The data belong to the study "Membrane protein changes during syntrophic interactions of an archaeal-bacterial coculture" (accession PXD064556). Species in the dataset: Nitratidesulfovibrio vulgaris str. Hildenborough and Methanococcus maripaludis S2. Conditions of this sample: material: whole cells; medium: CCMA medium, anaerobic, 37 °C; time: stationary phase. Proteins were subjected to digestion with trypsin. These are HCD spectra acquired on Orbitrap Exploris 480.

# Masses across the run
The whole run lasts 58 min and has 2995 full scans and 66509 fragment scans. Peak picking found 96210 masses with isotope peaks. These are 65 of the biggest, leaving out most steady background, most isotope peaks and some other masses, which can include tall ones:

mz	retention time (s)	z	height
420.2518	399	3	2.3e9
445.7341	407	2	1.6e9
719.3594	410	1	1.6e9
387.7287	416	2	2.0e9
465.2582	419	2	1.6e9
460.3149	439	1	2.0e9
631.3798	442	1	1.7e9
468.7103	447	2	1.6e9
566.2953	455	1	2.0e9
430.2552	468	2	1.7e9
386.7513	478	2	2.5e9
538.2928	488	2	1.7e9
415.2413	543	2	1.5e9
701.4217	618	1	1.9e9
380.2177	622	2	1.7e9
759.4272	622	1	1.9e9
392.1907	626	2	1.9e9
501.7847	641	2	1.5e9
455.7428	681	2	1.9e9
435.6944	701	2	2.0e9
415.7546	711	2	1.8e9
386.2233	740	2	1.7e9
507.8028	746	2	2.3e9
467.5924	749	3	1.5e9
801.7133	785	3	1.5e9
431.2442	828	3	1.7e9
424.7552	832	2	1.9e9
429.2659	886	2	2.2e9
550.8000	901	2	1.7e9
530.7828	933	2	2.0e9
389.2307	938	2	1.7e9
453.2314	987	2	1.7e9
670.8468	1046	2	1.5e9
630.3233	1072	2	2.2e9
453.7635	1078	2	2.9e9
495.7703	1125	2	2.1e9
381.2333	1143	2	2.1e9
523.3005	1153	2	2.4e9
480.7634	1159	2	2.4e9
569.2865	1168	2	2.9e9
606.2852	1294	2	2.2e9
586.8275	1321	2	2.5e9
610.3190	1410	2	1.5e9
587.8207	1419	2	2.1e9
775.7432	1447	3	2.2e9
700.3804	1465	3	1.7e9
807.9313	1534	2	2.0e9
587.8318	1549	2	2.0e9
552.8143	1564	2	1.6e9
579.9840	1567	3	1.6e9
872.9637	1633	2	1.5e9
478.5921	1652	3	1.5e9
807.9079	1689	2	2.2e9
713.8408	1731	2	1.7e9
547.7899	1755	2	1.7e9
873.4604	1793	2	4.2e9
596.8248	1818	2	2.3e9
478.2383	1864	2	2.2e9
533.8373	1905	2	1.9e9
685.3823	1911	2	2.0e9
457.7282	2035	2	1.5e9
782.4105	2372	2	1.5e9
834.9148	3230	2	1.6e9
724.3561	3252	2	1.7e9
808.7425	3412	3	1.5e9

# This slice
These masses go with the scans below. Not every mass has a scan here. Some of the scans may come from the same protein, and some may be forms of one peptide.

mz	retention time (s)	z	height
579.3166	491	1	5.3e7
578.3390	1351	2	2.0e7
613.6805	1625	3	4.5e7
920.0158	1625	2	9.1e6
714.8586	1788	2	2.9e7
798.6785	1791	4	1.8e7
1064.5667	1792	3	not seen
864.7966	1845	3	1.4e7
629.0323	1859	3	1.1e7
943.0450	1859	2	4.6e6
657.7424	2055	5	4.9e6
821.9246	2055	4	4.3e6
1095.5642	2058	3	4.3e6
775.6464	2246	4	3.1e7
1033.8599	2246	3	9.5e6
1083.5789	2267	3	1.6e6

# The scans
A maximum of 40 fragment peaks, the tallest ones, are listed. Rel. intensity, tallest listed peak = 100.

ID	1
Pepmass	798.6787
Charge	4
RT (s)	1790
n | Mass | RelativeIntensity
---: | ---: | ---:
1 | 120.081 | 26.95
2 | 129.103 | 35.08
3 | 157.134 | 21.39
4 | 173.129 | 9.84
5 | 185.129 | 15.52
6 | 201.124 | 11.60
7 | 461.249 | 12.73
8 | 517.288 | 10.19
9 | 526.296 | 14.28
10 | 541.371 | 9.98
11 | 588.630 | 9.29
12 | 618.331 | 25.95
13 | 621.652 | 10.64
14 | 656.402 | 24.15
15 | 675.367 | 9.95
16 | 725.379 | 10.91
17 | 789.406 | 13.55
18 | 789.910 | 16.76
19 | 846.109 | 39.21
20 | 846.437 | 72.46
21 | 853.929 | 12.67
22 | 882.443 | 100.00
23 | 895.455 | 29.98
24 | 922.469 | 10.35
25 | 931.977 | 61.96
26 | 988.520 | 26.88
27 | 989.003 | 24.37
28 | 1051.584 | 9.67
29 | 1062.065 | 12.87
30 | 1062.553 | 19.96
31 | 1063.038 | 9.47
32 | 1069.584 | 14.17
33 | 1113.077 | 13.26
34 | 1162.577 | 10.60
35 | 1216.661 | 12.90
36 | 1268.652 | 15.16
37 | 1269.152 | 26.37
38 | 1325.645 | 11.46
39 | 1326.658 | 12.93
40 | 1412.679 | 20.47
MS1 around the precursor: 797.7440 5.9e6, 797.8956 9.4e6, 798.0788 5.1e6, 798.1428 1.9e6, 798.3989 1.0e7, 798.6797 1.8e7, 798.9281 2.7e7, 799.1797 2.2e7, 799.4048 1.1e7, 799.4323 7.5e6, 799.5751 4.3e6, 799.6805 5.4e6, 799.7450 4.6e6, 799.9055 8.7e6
Peptide candidates:
#1 KVTVLDPGGTTFLVGEQVDKGEFRVENTR [90%]
Labelled peaks: immonium F (120.08); internal VT-CO (173.13); internal VT (201.12); y7++ (461.25); b11-H2O++ (526.30); b5 (541.37); y15+++ (588.63); y5 (618.33); y16+++ (621.65); b6 (656.40); y12++ (725.38); y13++ (789.41); y13++ isotope (789.91); y23+++ (846.11); y23+++ isotope (846.44); y14++ (853.93); y15++ (882.44); y16++ (931.98); y17++ (988.52); b11-H2O (1051.58); y18++ (1062.07); b11 (1069.58); b12 (1216.66); y23++ (1268.65); y23++ isotope (1269.15)

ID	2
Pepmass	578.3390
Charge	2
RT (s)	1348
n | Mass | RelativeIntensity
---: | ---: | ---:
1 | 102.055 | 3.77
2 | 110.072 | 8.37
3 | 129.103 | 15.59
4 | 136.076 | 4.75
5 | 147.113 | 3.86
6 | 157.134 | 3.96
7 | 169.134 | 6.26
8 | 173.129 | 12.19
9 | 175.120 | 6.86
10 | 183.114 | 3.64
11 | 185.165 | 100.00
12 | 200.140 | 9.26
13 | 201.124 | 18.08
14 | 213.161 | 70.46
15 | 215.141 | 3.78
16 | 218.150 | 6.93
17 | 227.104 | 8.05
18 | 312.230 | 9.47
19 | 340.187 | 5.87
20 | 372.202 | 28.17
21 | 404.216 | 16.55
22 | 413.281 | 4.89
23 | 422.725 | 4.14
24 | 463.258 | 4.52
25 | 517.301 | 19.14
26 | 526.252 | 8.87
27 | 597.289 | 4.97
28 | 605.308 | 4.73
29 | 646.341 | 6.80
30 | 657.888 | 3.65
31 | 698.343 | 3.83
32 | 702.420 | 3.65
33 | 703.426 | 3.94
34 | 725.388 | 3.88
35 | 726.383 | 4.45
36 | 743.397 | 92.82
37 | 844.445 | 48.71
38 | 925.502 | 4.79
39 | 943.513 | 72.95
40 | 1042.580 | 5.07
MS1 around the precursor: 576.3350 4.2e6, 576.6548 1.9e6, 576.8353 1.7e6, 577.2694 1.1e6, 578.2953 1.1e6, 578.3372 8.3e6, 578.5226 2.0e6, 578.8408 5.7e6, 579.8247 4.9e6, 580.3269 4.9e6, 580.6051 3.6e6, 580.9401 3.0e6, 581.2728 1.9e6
Peptide candidates:
#1 LVVTPEIGEAK [99%]
Labelled peaks: immonium E (102.06); y1-H2O (129.10); y1 (147.11); a2 (185.17); y2-H2O (200.14); y2-NH3 (201.12); b2 (213.16); y2 (218.15); internal PE (227.10); b3 (312.23); internal PEI (340.19); y7++ (372.20); y4 (404.22); b4 (413.28); y8++ (422.73); y9-H2O++ (463.26); y5 (517.30); internal PEIGE (526.25); internal PEIGEA (597.29); y6 (646.34); y7-H2O (725.39); y7 (743.40); y8 (844.45); y9-H2O (925.50); y9 (943.51); y10 (1042.58)

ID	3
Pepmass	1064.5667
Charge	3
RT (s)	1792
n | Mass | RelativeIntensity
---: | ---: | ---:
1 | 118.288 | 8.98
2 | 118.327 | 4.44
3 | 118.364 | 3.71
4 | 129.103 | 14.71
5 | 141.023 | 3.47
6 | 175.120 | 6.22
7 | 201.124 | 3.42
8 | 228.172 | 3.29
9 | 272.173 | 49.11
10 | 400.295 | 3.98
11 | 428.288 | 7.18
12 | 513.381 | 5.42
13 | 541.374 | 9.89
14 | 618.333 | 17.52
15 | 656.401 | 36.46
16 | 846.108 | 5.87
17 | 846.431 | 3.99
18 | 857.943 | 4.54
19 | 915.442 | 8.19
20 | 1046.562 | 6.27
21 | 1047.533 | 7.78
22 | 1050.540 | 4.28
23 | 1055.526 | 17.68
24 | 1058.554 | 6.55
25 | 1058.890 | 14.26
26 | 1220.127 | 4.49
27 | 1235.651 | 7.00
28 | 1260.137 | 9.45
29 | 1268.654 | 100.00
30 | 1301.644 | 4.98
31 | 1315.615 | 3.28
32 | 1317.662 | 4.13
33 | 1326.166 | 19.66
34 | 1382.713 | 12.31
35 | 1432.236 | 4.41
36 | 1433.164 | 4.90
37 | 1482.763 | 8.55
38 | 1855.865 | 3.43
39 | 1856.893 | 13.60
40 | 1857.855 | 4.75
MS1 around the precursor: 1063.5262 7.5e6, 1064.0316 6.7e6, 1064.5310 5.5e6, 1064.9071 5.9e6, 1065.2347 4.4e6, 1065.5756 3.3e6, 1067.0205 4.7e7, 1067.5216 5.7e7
Same neutral mass as scan 1, at another charge and at about the same time. The peaks in common include scan 1's b5, b6 and y23++.
Peptide candidates:
#1 KVTVLDPGGTTFLVGEQVDKGEFRVENTR [90%]
Labelled peaks: y1 (175.12); internal VT (201.12); b2 (228.17); a4 (400.30); b4 (428.29); a5 (513.38); b5 (541.37); y10++ (618.33); b6 (656.40); y8 (1050.54); precursor-H2O+++ (1058.55); precursor-NH3+++ (1058.89); y22++ (1220.13); y10 (1235.65); y23-NH3++ (1260.14); y23++ (1268.65); y24-NH3++ (1317.66); y24++ (1326.17); y25++ (1382.71); y26++ (1432.24); y27++ (1482.76)

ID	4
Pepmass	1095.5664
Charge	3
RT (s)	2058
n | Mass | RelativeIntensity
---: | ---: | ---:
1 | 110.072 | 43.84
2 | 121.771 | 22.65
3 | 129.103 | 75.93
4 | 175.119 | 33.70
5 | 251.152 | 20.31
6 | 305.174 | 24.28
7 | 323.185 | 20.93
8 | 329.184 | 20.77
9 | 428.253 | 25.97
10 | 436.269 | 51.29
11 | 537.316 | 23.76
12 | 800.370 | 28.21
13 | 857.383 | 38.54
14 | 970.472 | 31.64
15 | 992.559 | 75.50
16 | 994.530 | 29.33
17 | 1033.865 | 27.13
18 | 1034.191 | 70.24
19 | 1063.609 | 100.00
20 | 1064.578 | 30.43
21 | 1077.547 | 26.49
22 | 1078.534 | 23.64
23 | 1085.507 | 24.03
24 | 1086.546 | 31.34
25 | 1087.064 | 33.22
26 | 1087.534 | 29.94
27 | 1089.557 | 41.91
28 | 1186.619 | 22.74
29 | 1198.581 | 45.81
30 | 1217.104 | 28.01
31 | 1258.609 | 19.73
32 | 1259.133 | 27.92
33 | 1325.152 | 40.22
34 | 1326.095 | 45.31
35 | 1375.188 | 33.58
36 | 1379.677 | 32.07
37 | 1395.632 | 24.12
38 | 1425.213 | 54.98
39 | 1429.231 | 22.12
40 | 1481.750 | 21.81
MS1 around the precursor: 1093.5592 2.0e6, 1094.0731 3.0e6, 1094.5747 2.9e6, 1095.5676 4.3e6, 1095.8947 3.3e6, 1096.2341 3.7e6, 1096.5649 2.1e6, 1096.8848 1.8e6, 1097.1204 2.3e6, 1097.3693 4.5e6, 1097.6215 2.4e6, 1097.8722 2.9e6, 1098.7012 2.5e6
Peptide candidates:
#1 GKHITVTDGDFVEAGDLLTEGHPELHDILR [90%]
Labelled peaks: immonium H (110.07); y1 (175.12); b3-H2O (305.17); b3 (323.19); b4 (436.27); b5 (537.32); y8 (992.56); b21++ (1078.53); precursor-H2O+++ (1089.56); y22++ (1217.10); y24++ (1325.15); y26++ (1425.21); y27++ (1481.75)

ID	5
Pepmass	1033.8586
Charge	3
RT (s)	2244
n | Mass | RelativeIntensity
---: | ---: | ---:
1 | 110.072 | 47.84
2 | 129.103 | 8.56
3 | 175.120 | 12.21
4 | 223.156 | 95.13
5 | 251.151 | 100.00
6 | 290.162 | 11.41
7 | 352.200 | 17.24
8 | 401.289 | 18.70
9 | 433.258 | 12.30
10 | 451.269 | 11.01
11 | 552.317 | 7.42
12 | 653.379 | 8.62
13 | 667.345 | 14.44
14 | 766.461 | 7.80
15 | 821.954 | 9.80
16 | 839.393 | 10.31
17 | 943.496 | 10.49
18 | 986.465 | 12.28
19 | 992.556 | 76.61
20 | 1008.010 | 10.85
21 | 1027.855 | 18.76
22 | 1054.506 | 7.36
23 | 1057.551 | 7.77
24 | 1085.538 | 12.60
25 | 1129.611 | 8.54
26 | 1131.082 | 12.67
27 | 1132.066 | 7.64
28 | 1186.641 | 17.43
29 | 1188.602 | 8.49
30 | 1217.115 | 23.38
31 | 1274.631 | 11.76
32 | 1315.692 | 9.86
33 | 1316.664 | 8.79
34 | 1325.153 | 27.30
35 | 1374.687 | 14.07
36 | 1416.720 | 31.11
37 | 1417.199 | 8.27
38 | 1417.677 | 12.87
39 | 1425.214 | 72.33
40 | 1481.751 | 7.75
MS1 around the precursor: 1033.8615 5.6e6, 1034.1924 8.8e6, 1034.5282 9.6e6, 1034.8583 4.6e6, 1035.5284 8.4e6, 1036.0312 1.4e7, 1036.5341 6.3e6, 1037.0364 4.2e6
Relative to scan 4, this peptide measures about 185.12 Da lighter. Recurring here: that scan's y1, y8, y22++, y24++, y26++ and y27++. Shifted by that mass: that scan's b4 to 251.15 (b2 here), b5 to 352.20 (b3 here).
Peptide candidates:
#1 HITVTDGDFVEAGDLLTEGHPELHDILR [99%]
Labelled peaks: immonium H (110.07); y1 (175.12); a2 (223.16); b2 (251.15); b3 (352.20); y3 (401.29); b4-H2O (433.26); b4 (451.27); b5 (552.32); y5 (653.38); b6 (667.35); y6 (766.46); y14++ (821.95); b8 (839.39); y17++ (943.50); b9 (986.47); y8 (992.56); y18++ (1008.01); precursor-H2O+++ (1027.86); b20++ (1054.51); y19++ (1057.55); b10 (1085.54); y9 (1129.61); y20++ (1131.08); y10 (1186.64); y21++ (1188.60); y22++ (1217.12); y23++ (1274.63); y11 (1315.69); y24++ (1325.15); y25++ (1374.69); y12 (1416.72); y26++ (1425.21); y27++ (1481.75)

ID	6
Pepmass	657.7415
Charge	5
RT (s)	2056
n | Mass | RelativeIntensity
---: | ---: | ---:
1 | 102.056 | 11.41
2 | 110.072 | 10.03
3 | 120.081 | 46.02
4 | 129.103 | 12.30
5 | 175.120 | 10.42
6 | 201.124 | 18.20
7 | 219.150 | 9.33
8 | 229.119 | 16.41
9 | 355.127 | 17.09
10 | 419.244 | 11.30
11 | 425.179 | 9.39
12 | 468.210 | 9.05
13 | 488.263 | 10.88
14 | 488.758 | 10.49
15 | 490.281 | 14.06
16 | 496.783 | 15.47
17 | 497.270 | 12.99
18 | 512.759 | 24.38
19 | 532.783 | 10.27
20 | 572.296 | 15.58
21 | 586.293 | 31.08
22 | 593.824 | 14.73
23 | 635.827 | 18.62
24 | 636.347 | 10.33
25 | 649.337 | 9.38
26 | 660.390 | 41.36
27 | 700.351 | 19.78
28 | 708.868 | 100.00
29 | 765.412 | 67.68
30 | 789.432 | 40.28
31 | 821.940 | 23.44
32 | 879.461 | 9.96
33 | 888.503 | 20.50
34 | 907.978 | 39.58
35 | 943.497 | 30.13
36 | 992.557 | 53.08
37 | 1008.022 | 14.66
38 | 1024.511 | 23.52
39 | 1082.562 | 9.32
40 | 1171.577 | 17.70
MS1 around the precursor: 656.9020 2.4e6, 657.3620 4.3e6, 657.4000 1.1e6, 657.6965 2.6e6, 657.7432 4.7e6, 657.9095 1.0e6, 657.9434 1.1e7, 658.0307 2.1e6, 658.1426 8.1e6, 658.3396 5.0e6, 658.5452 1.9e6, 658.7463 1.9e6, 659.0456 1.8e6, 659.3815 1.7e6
Relative to scan 5, this peptide measures about 185.12 Da heavier. Recurring here: that scan's y1, y8, y17++ and y18++. Moved by the same mass: that scan's b8 to 1024.51 (b10 here), b9 to 1171.58 (b11 here).
Peptide candidates:
#1 GKHITVTDGDFVEAGDLLTEGHPELHDILR [90%]
Labelled peaks: immonium E (102.06); immonium H (110.07); immonium F (120.08); y1 (175.12); internal TV (201.12); internal VE (229.12); b4-NH3 (419.24); internal TEGH (425.18); y8++ (496.78); b10++ (512.76); b11++ (586.29); y10++ (593.82); b12++ (635.83); y5-NH3 (636.35); y11-H2O++ (649.34); b13++ (700.35); y12++ (708.87); y13++ (765.41); y15++ (879.46); y16++ (907.98); y17++ (943.50); y8 (992.56); y18++ (1008.02); b10 (1024.51); b11 (1171.58)
Probably co-isolated: LGHYPVVASSAVEGIAMLR/3 at m/z 657.36, with y4 (490.28); y6 (660.39); y7 (789.43); y8 (888.50); b11 (1082.56)

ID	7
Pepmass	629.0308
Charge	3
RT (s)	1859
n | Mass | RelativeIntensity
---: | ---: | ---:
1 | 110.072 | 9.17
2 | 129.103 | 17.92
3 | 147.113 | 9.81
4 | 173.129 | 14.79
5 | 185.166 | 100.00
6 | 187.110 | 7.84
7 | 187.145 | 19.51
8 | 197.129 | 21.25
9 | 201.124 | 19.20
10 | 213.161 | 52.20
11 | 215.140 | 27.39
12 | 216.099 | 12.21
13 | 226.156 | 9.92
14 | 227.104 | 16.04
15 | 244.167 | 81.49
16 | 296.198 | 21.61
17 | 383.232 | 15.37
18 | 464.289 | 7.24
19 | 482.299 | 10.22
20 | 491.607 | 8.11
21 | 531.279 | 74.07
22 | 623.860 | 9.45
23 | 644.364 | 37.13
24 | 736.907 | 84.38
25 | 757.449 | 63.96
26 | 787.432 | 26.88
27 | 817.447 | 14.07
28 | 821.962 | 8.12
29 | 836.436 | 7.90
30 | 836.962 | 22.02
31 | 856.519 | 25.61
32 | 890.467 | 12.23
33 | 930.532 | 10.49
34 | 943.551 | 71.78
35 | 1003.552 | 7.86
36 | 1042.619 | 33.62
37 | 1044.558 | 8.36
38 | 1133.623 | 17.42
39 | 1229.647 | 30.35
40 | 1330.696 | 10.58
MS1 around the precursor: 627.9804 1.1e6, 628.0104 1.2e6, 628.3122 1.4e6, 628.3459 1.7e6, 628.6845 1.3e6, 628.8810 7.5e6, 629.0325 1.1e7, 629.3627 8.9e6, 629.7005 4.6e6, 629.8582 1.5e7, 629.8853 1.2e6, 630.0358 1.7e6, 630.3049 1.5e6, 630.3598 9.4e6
Against scan 2, this peptide measures about 729.41 Da heavier. The peaks in common include that scan's b2 and y1. Moved by the same mass, divided by the ion's charge: that scan's y4 to 1133.62 (y10 here), y7++ to 736.91 (y13++ here), y8++ to 787.43 (y14++ here).
Peptide candidates:
#1 LVVTPEIGEAKEYLVPK [90%]
Labelled peaks: y1-H2O (129.10); y1 (147.11); a2 (185.17); b2 (213.16); y2-H2O (226.16); y2 (244.17); y11++ (623.86); y13++ (736.91); y14++ (787.43); y15++ (836.96); y8-NH3 (930.53); y10 (1133.62)

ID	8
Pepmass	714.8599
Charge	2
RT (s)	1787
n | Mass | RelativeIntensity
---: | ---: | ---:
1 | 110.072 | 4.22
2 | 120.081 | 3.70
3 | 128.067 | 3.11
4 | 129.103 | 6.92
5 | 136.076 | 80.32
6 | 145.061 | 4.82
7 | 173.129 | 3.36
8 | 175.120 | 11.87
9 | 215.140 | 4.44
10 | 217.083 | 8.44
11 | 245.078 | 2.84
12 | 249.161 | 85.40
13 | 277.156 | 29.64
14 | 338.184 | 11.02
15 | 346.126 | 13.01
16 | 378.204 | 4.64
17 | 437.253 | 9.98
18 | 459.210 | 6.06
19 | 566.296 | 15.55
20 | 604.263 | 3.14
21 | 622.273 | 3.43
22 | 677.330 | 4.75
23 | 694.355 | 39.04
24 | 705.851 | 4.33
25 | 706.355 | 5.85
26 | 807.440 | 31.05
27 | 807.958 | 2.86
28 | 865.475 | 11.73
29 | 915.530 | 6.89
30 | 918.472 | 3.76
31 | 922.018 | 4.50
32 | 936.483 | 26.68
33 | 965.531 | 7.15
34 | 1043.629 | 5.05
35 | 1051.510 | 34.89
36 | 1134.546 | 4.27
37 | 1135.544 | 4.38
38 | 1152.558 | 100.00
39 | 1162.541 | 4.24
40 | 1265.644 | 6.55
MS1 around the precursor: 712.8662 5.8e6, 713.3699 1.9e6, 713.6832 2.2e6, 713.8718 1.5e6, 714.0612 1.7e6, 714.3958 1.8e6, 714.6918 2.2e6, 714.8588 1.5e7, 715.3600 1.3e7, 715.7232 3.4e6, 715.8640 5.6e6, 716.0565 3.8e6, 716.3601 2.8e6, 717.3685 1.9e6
Peptide candidates:
#1 YLTDEIQEVYR [99%]
Labelled peaks: immonium Y (136.08); y1 (175.12); internal LT (215.14); internal TD (217.08); internal DE (245.08); a2 (249.16); b2 (277.16); y2 (338.18); internal TDE (346.13); b3 (378.20); y3 (437.25); internal LTDE (459.21); y4 (566.30); b5-H2O (604.26); b5 (622.27); y5-NH3 (677.33); y5 (694.36); precursor-H2O++ (705.85); precursor-H2O++ isotope (706.36); y6 (807.44); y7-H2O (918.47); y7 (936.48); y8 (1051.51); y9-H2O (1134.55); y9-H2O isotope (1135.54); y9 (1152.56); y10 (1265.64)

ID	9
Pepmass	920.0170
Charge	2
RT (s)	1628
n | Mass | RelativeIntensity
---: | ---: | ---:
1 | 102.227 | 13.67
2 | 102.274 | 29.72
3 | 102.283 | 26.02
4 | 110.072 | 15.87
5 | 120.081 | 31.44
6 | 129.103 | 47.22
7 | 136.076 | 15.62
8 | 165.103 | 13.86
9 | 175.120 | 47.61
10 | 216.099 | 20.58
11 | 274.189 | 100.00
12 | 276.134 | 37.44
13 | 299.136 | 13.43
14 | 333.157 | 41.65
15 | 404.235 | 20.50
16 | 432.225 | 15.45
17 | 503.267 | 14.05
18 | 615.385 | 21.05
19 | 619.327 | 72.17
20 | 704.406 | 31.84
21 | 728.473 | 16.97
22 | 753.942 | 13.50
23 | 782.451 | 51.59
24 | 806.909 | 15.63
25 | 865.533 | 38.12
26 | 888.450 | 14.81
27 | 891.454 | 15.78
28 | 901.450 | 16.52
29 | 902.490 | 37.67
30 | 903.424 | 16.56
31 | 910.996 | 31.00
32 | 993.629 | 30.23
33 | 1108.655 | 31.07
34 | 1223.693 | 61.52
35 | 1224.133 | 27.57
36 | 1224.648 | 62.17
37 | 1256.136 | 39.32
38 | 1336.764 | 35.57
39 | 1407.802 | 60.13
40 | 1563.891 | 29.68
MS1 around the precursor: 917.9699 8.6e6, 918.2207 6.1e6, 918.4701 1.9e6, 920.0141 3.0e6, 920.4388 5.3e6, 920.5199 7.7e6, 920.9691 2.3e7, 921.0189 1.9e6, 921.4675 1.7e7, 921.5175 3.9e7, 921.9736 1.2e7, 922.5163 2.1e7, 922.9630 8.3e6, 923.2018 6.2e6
Peptide candidates:
#1 FQGVAIDDKHIEVIVR [99%]
Labelled peaks: immonium H (110.07); immonium F (120.08); y1 (175.12); y2 (274.19); b2 (276.13); b3 (333.16); a4 (404.24); b4 (432.23); b5 (503.27); y5 (615.39); y12++ (704.41); y6 (728.47); y13++ (753.94); y14++ (782.45); y7 (865.53); y8 (993.63); y9 (1108.66); y10 (1223.69); b11 (1224.65); y11 (1336.76); y12 (1407.80); y14 (1563.89)

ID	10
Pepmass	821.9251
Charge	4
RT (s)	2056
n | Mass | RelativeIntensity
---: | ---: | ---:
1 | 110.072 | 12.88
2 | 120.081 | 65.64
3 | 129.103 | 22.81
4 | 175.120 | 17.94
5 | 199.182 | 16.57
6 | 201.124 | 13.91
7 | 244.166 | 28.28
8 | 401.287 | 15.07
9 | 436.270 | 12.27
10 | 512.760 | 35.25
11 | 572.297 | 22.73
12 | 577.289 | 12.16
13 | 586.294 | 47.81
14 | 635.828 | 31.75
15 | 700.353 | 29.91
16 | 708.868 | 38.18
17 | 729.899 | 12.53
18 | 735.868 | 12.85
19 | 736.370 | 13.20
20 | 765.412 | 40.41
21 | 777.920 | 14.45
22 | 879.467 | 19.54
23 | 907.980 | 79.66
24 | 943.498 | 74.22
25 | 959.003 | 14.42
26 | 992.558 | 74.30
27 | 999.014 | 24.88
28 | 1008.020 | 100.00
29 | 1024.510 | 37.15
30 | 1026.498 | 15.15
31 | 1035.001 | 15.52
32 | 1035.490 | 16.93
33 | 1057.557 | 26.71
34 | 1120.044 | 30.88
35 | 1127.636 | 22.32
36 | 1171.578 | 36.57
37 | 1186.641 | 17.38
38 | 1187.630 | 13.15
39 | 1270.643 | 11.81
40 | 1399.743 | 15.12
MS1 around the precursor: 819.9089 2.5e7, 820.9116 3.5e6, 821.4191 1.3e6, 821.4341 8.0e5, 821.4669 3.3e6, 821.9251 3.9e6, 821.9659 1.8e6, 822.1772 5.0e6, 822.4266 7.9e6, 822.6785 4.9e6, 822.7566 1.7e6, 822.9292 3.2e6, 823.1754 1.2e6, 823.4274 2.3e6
Same neutral mass as scan 6, at another charge and at about the same time. Shared peaks include that scan's y1, y8, y12++, y13++, y15++, y16++, y17++ and y18++.
Peptide candidates:
#1 GKHITVTDGDFVEAGDLLTEGHPELHDILR [90%]
Labelled peaks: immonium H (110.07); immonium F (120.08); y1 (175.12); internal TV (201.12); y3 (401.29); b4 (436.27); b10++ (512.76); b11-H2O++ (577.29); b11++ (586.29); b12++ (635.83); b13++ (700.35); y12++ (708.87); b14++ (735.87); b14++ isotope (736.37); y13++ (765.41); y15++ (879.47); y16++ (907.98); y17++ (943.50); y8 (992.56); y18-H2O++ (999.01); y18++ (1008.02); b10 (1024.51); y19++ (1057.56); b11 (1171.58); y10 (1186.64); b12 (1270.64)

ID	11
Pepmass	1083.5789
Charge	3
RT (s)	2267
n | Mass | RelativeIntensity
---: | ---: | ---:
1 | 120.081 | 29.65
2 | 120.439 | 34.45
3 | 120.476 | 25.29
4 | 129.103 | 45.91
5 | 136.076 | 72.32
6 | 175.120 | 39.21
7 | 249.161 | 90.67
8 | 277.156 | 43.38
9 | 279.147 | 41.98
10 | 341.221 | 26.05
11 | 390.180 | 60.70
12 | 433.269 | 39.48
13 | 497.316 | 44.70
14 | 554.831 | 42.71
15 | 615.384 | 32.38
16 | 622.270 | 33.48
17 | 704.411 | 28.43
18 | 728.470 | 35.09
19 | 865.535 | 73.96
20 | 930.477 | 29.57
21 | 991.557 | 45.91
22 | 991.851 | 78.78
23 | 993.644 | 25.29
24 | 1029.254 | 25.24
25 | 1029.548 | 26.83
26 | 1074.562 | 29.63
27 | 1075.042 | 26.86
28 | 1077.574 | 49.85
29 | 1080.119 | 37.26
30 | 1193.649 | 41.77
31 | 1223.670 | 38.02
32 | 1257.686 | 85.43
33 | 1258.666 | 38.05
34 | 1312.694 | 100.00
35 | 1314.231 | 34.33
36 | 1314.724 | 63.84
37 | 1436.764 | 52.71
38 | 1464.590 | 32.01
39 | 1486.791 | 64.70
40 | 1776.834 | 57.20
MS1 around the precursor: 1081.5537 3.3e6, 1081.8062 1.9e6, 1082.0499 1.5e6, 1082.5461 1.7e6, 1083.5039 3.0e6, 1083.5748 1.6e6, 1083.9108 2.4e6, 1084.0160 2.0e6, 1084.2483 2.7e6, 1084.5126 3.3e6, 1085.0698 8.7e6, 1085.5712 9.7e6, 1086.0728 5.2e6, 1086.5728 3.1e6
Against scan 9, the neutral mass is about 1409.70 Da heavier. Recurring here: scan 9's y1, y5, y6, y7, y10 and y12++.
Peptide candidates:
#1 YLTDEIQEVYRFQGVAIDDKHIEVIVR [90%]
Labelled peaks: immonium F (120.08); immonium Y (136.08); y1 (175.12); a2 (249.16); b2 (277.16); internal GVAI (341.22); y7++ (433.27); y8++ (497.32); y9++ (554.83); y5 (615.38); b5 (622.27); y12++ (704.41); y6 (728.47); y7 (865.54); precursor-H2O+++ (1077.57); y20++ (1193.65); y10 (1223.67); y21++ (1257.69); y22++ (1314.23); y22++ isotope (1314.72); y25++ (1486.79)

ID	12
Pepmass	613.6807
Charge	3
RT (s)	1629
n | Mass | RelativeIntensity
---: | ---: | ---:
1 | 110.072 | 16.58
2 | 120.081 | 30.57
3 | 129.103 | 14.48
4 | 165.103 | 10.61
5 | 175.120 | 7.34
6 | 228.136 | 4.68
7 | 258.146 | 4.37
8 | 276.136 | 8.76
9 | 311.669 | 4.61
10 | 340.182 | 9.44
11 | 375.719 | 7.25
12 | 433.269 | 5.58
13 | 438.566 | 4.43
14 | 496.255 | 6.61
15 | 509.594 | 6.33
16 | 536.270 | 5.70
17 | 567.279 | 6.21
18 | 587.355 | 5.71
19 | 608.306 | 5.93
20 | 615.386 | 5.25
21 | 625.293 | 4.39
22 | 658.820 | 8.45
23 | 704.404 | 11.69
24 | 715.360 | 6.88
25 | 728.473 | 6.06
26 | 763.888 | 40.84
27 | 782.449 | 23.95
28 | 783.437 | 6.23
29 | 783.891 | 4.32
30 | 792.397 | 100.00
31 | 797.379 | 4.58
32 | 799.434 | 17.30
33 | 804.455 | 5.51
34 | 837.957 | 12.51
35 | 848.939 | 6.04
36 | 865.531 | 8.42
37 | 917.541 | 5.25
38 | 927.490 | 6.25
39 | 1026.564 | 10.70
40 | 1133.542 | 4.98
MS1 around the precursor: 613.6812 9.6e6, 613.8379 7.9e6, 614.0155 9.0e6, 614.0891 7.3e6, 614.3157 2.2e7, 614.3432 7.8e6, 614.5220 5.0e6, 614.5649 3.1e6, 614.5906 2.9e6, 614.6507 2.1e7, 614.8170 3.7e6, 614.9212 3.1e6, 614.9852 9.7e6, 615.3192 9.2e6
The same neutral mass as scan 9, at another charge and at about the same time. Recurring here: scan 9's b2, y1, y5, y6, y7, y12++ and y14++.
Peptide candidates:
#1 FQGVAIDDKHIEVIVR [90%]
Labelled peaks: immonium H (110.07); immonium F (120.08); y1 (175.12); internal GVA (228.14); b2 (276.14); y7++ (433.27); y5 (615.39); y12++ (704.40); y6 (728.47); y14++ (782.45); y7 (865.53)
Probably co-isolated: DKAVAHGVPMGLHIVQPDEALVR/4 at m/z 613.84, with y5 (587.36); y7 (799.43); y8 (927.49); y9 (1026.56)

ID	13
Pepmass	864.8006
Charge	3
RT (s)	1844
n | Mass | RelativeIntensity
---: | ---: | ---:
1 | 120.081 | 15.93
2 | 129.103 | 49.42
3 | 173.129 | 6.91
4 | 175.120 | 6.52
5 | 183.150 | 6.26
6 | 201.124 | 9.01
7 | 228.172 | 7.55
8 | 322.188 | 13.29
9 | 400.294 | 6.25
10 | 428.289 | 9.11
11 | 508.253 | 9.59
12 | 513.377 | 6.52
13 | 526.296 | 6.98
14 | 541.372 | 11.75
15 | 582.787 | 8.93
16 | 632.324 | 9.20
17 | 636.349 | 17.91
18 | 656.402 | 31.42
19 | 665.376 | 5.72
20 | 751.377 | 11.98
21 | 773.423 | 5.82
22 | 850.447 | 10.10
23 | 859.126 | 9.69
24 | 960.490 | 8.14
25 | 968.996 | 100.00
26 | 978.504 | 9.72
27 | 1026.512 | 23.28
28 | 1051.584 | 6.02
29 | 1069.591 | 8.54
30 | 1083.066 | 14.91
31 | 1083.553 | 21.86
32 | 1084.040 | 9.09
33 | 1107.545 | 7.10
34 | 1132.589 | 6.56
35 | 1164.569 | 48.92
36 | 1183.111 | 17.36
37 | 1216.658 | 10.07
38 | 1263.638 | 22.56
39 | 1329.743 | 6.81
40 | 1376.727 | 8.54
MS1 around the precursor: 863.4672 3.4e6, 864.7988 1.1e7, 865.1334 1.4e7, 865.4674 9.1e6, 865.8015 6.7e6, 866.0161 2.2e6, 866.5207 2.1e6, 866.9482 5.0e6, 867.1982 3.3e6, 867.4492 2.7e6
Compared with scan 3, the neutral mass is about 599.30 Da lighter. Shared peaks include scan 3's b2, b4, b5, b6 and y1. Moved by the same mass, divided by the ion's charge: scan 3's y10 to 636.35 (y5 here), y23++ to 969.00 (y18++ here), y24++ to 1026.51 (y19++ here), y26++ to 1132.59 (y21++ here), y27++ to 1183.11 (y22++ here).
Peptide candidates:
#1 KVTVLDPGGTTFLVGEQVDKGEFR [99%]
Labelled peaks: immonium F (120.08); internal VT-CO (173.13); y1 (175.12); internal VT (201.12); b2 (228.17); y2 (322.19); a4 (400.29); b4 (428.29); y4 (508.25); a5 (513.38); b11-H2O++ (526.30); b5 (541.37); y10++ (582.79); y11++ (632.32); y5 (636.35); b6 (656.40); b13++ (665.38); y6 (751.38); y7 (850.45); precursor-NH3+++ (859.13); y8-H2O (960.49); y18++ (969.00); y8 (978.50); y19++ (1026.51); b11-H2O (1051.58); b11 (1069.59); y9 (1107.55); y21++ (1132.59); y10 (1164.57); y22++ (1183.11); b12 (1216.66); y11 (1263.64); b13 (1329.74); y12 (1376.73)

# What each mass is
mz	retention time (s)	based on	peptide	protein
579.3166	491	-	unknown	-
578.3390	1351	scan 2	LVVTPEIGEAK	rpoC
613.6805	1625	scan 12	FQGVAIDDKHIEVIVR	rpoC
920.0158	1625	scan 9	FQGVAIDDKHIEVIVR	rpoC
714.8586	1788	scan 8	YLTDEIQEVYR	rpoC
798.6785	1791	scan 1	KVTVLDPGGTTFLVGEQVDKGEFRVENTR	rpoC
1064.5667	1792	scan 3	KVTVLDPGGTTFLVGEQVDKGEFRVENTR	rpoC
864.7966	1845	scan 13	KVTVLDPGGTTFLVGEQVDKGEFR	rpoC
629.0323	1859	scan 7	LVVTPEIGEAKEYLVPK	rpoC
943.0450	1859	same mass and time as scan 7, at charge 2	LVVTPEIGEAKEYLVPK	rpoC
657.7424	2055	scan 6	GKHITVTDGDFVEAGDLLTEGHPELHDILR	rpoC
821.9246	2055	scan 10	GKHITVTDGDFVEAGDLLTEGHPELHDILR	rpoC
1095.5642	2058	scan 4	GKHITVTDGDFVEAGDLLTEGHPELHDILR	rpoC
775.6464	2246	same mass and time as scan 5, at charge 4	HITVTDGDFVEAGDLLTEGHPELHDILR	rpoC
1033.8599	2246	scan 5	HITVTDGDFVEAGDLLTEGHPELHDILR	rpoC
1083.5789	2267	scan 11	YLTDEIQEVYRFQGVAIDDKHIEVIVR	rpoC

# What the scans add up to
- Scans 1, 2, 3, 4, 5, 6, 7, 8, 9, 10, 11, 12 and 13: 9 peptides of DNA-directed RNA polymerase subunit beta' (rpoC, Q727C6, Nitratidesulfovibrio vulgaris). These scans cover residues 1164-1210, 1220-1246 and 1251-1279 of its 1385 residues.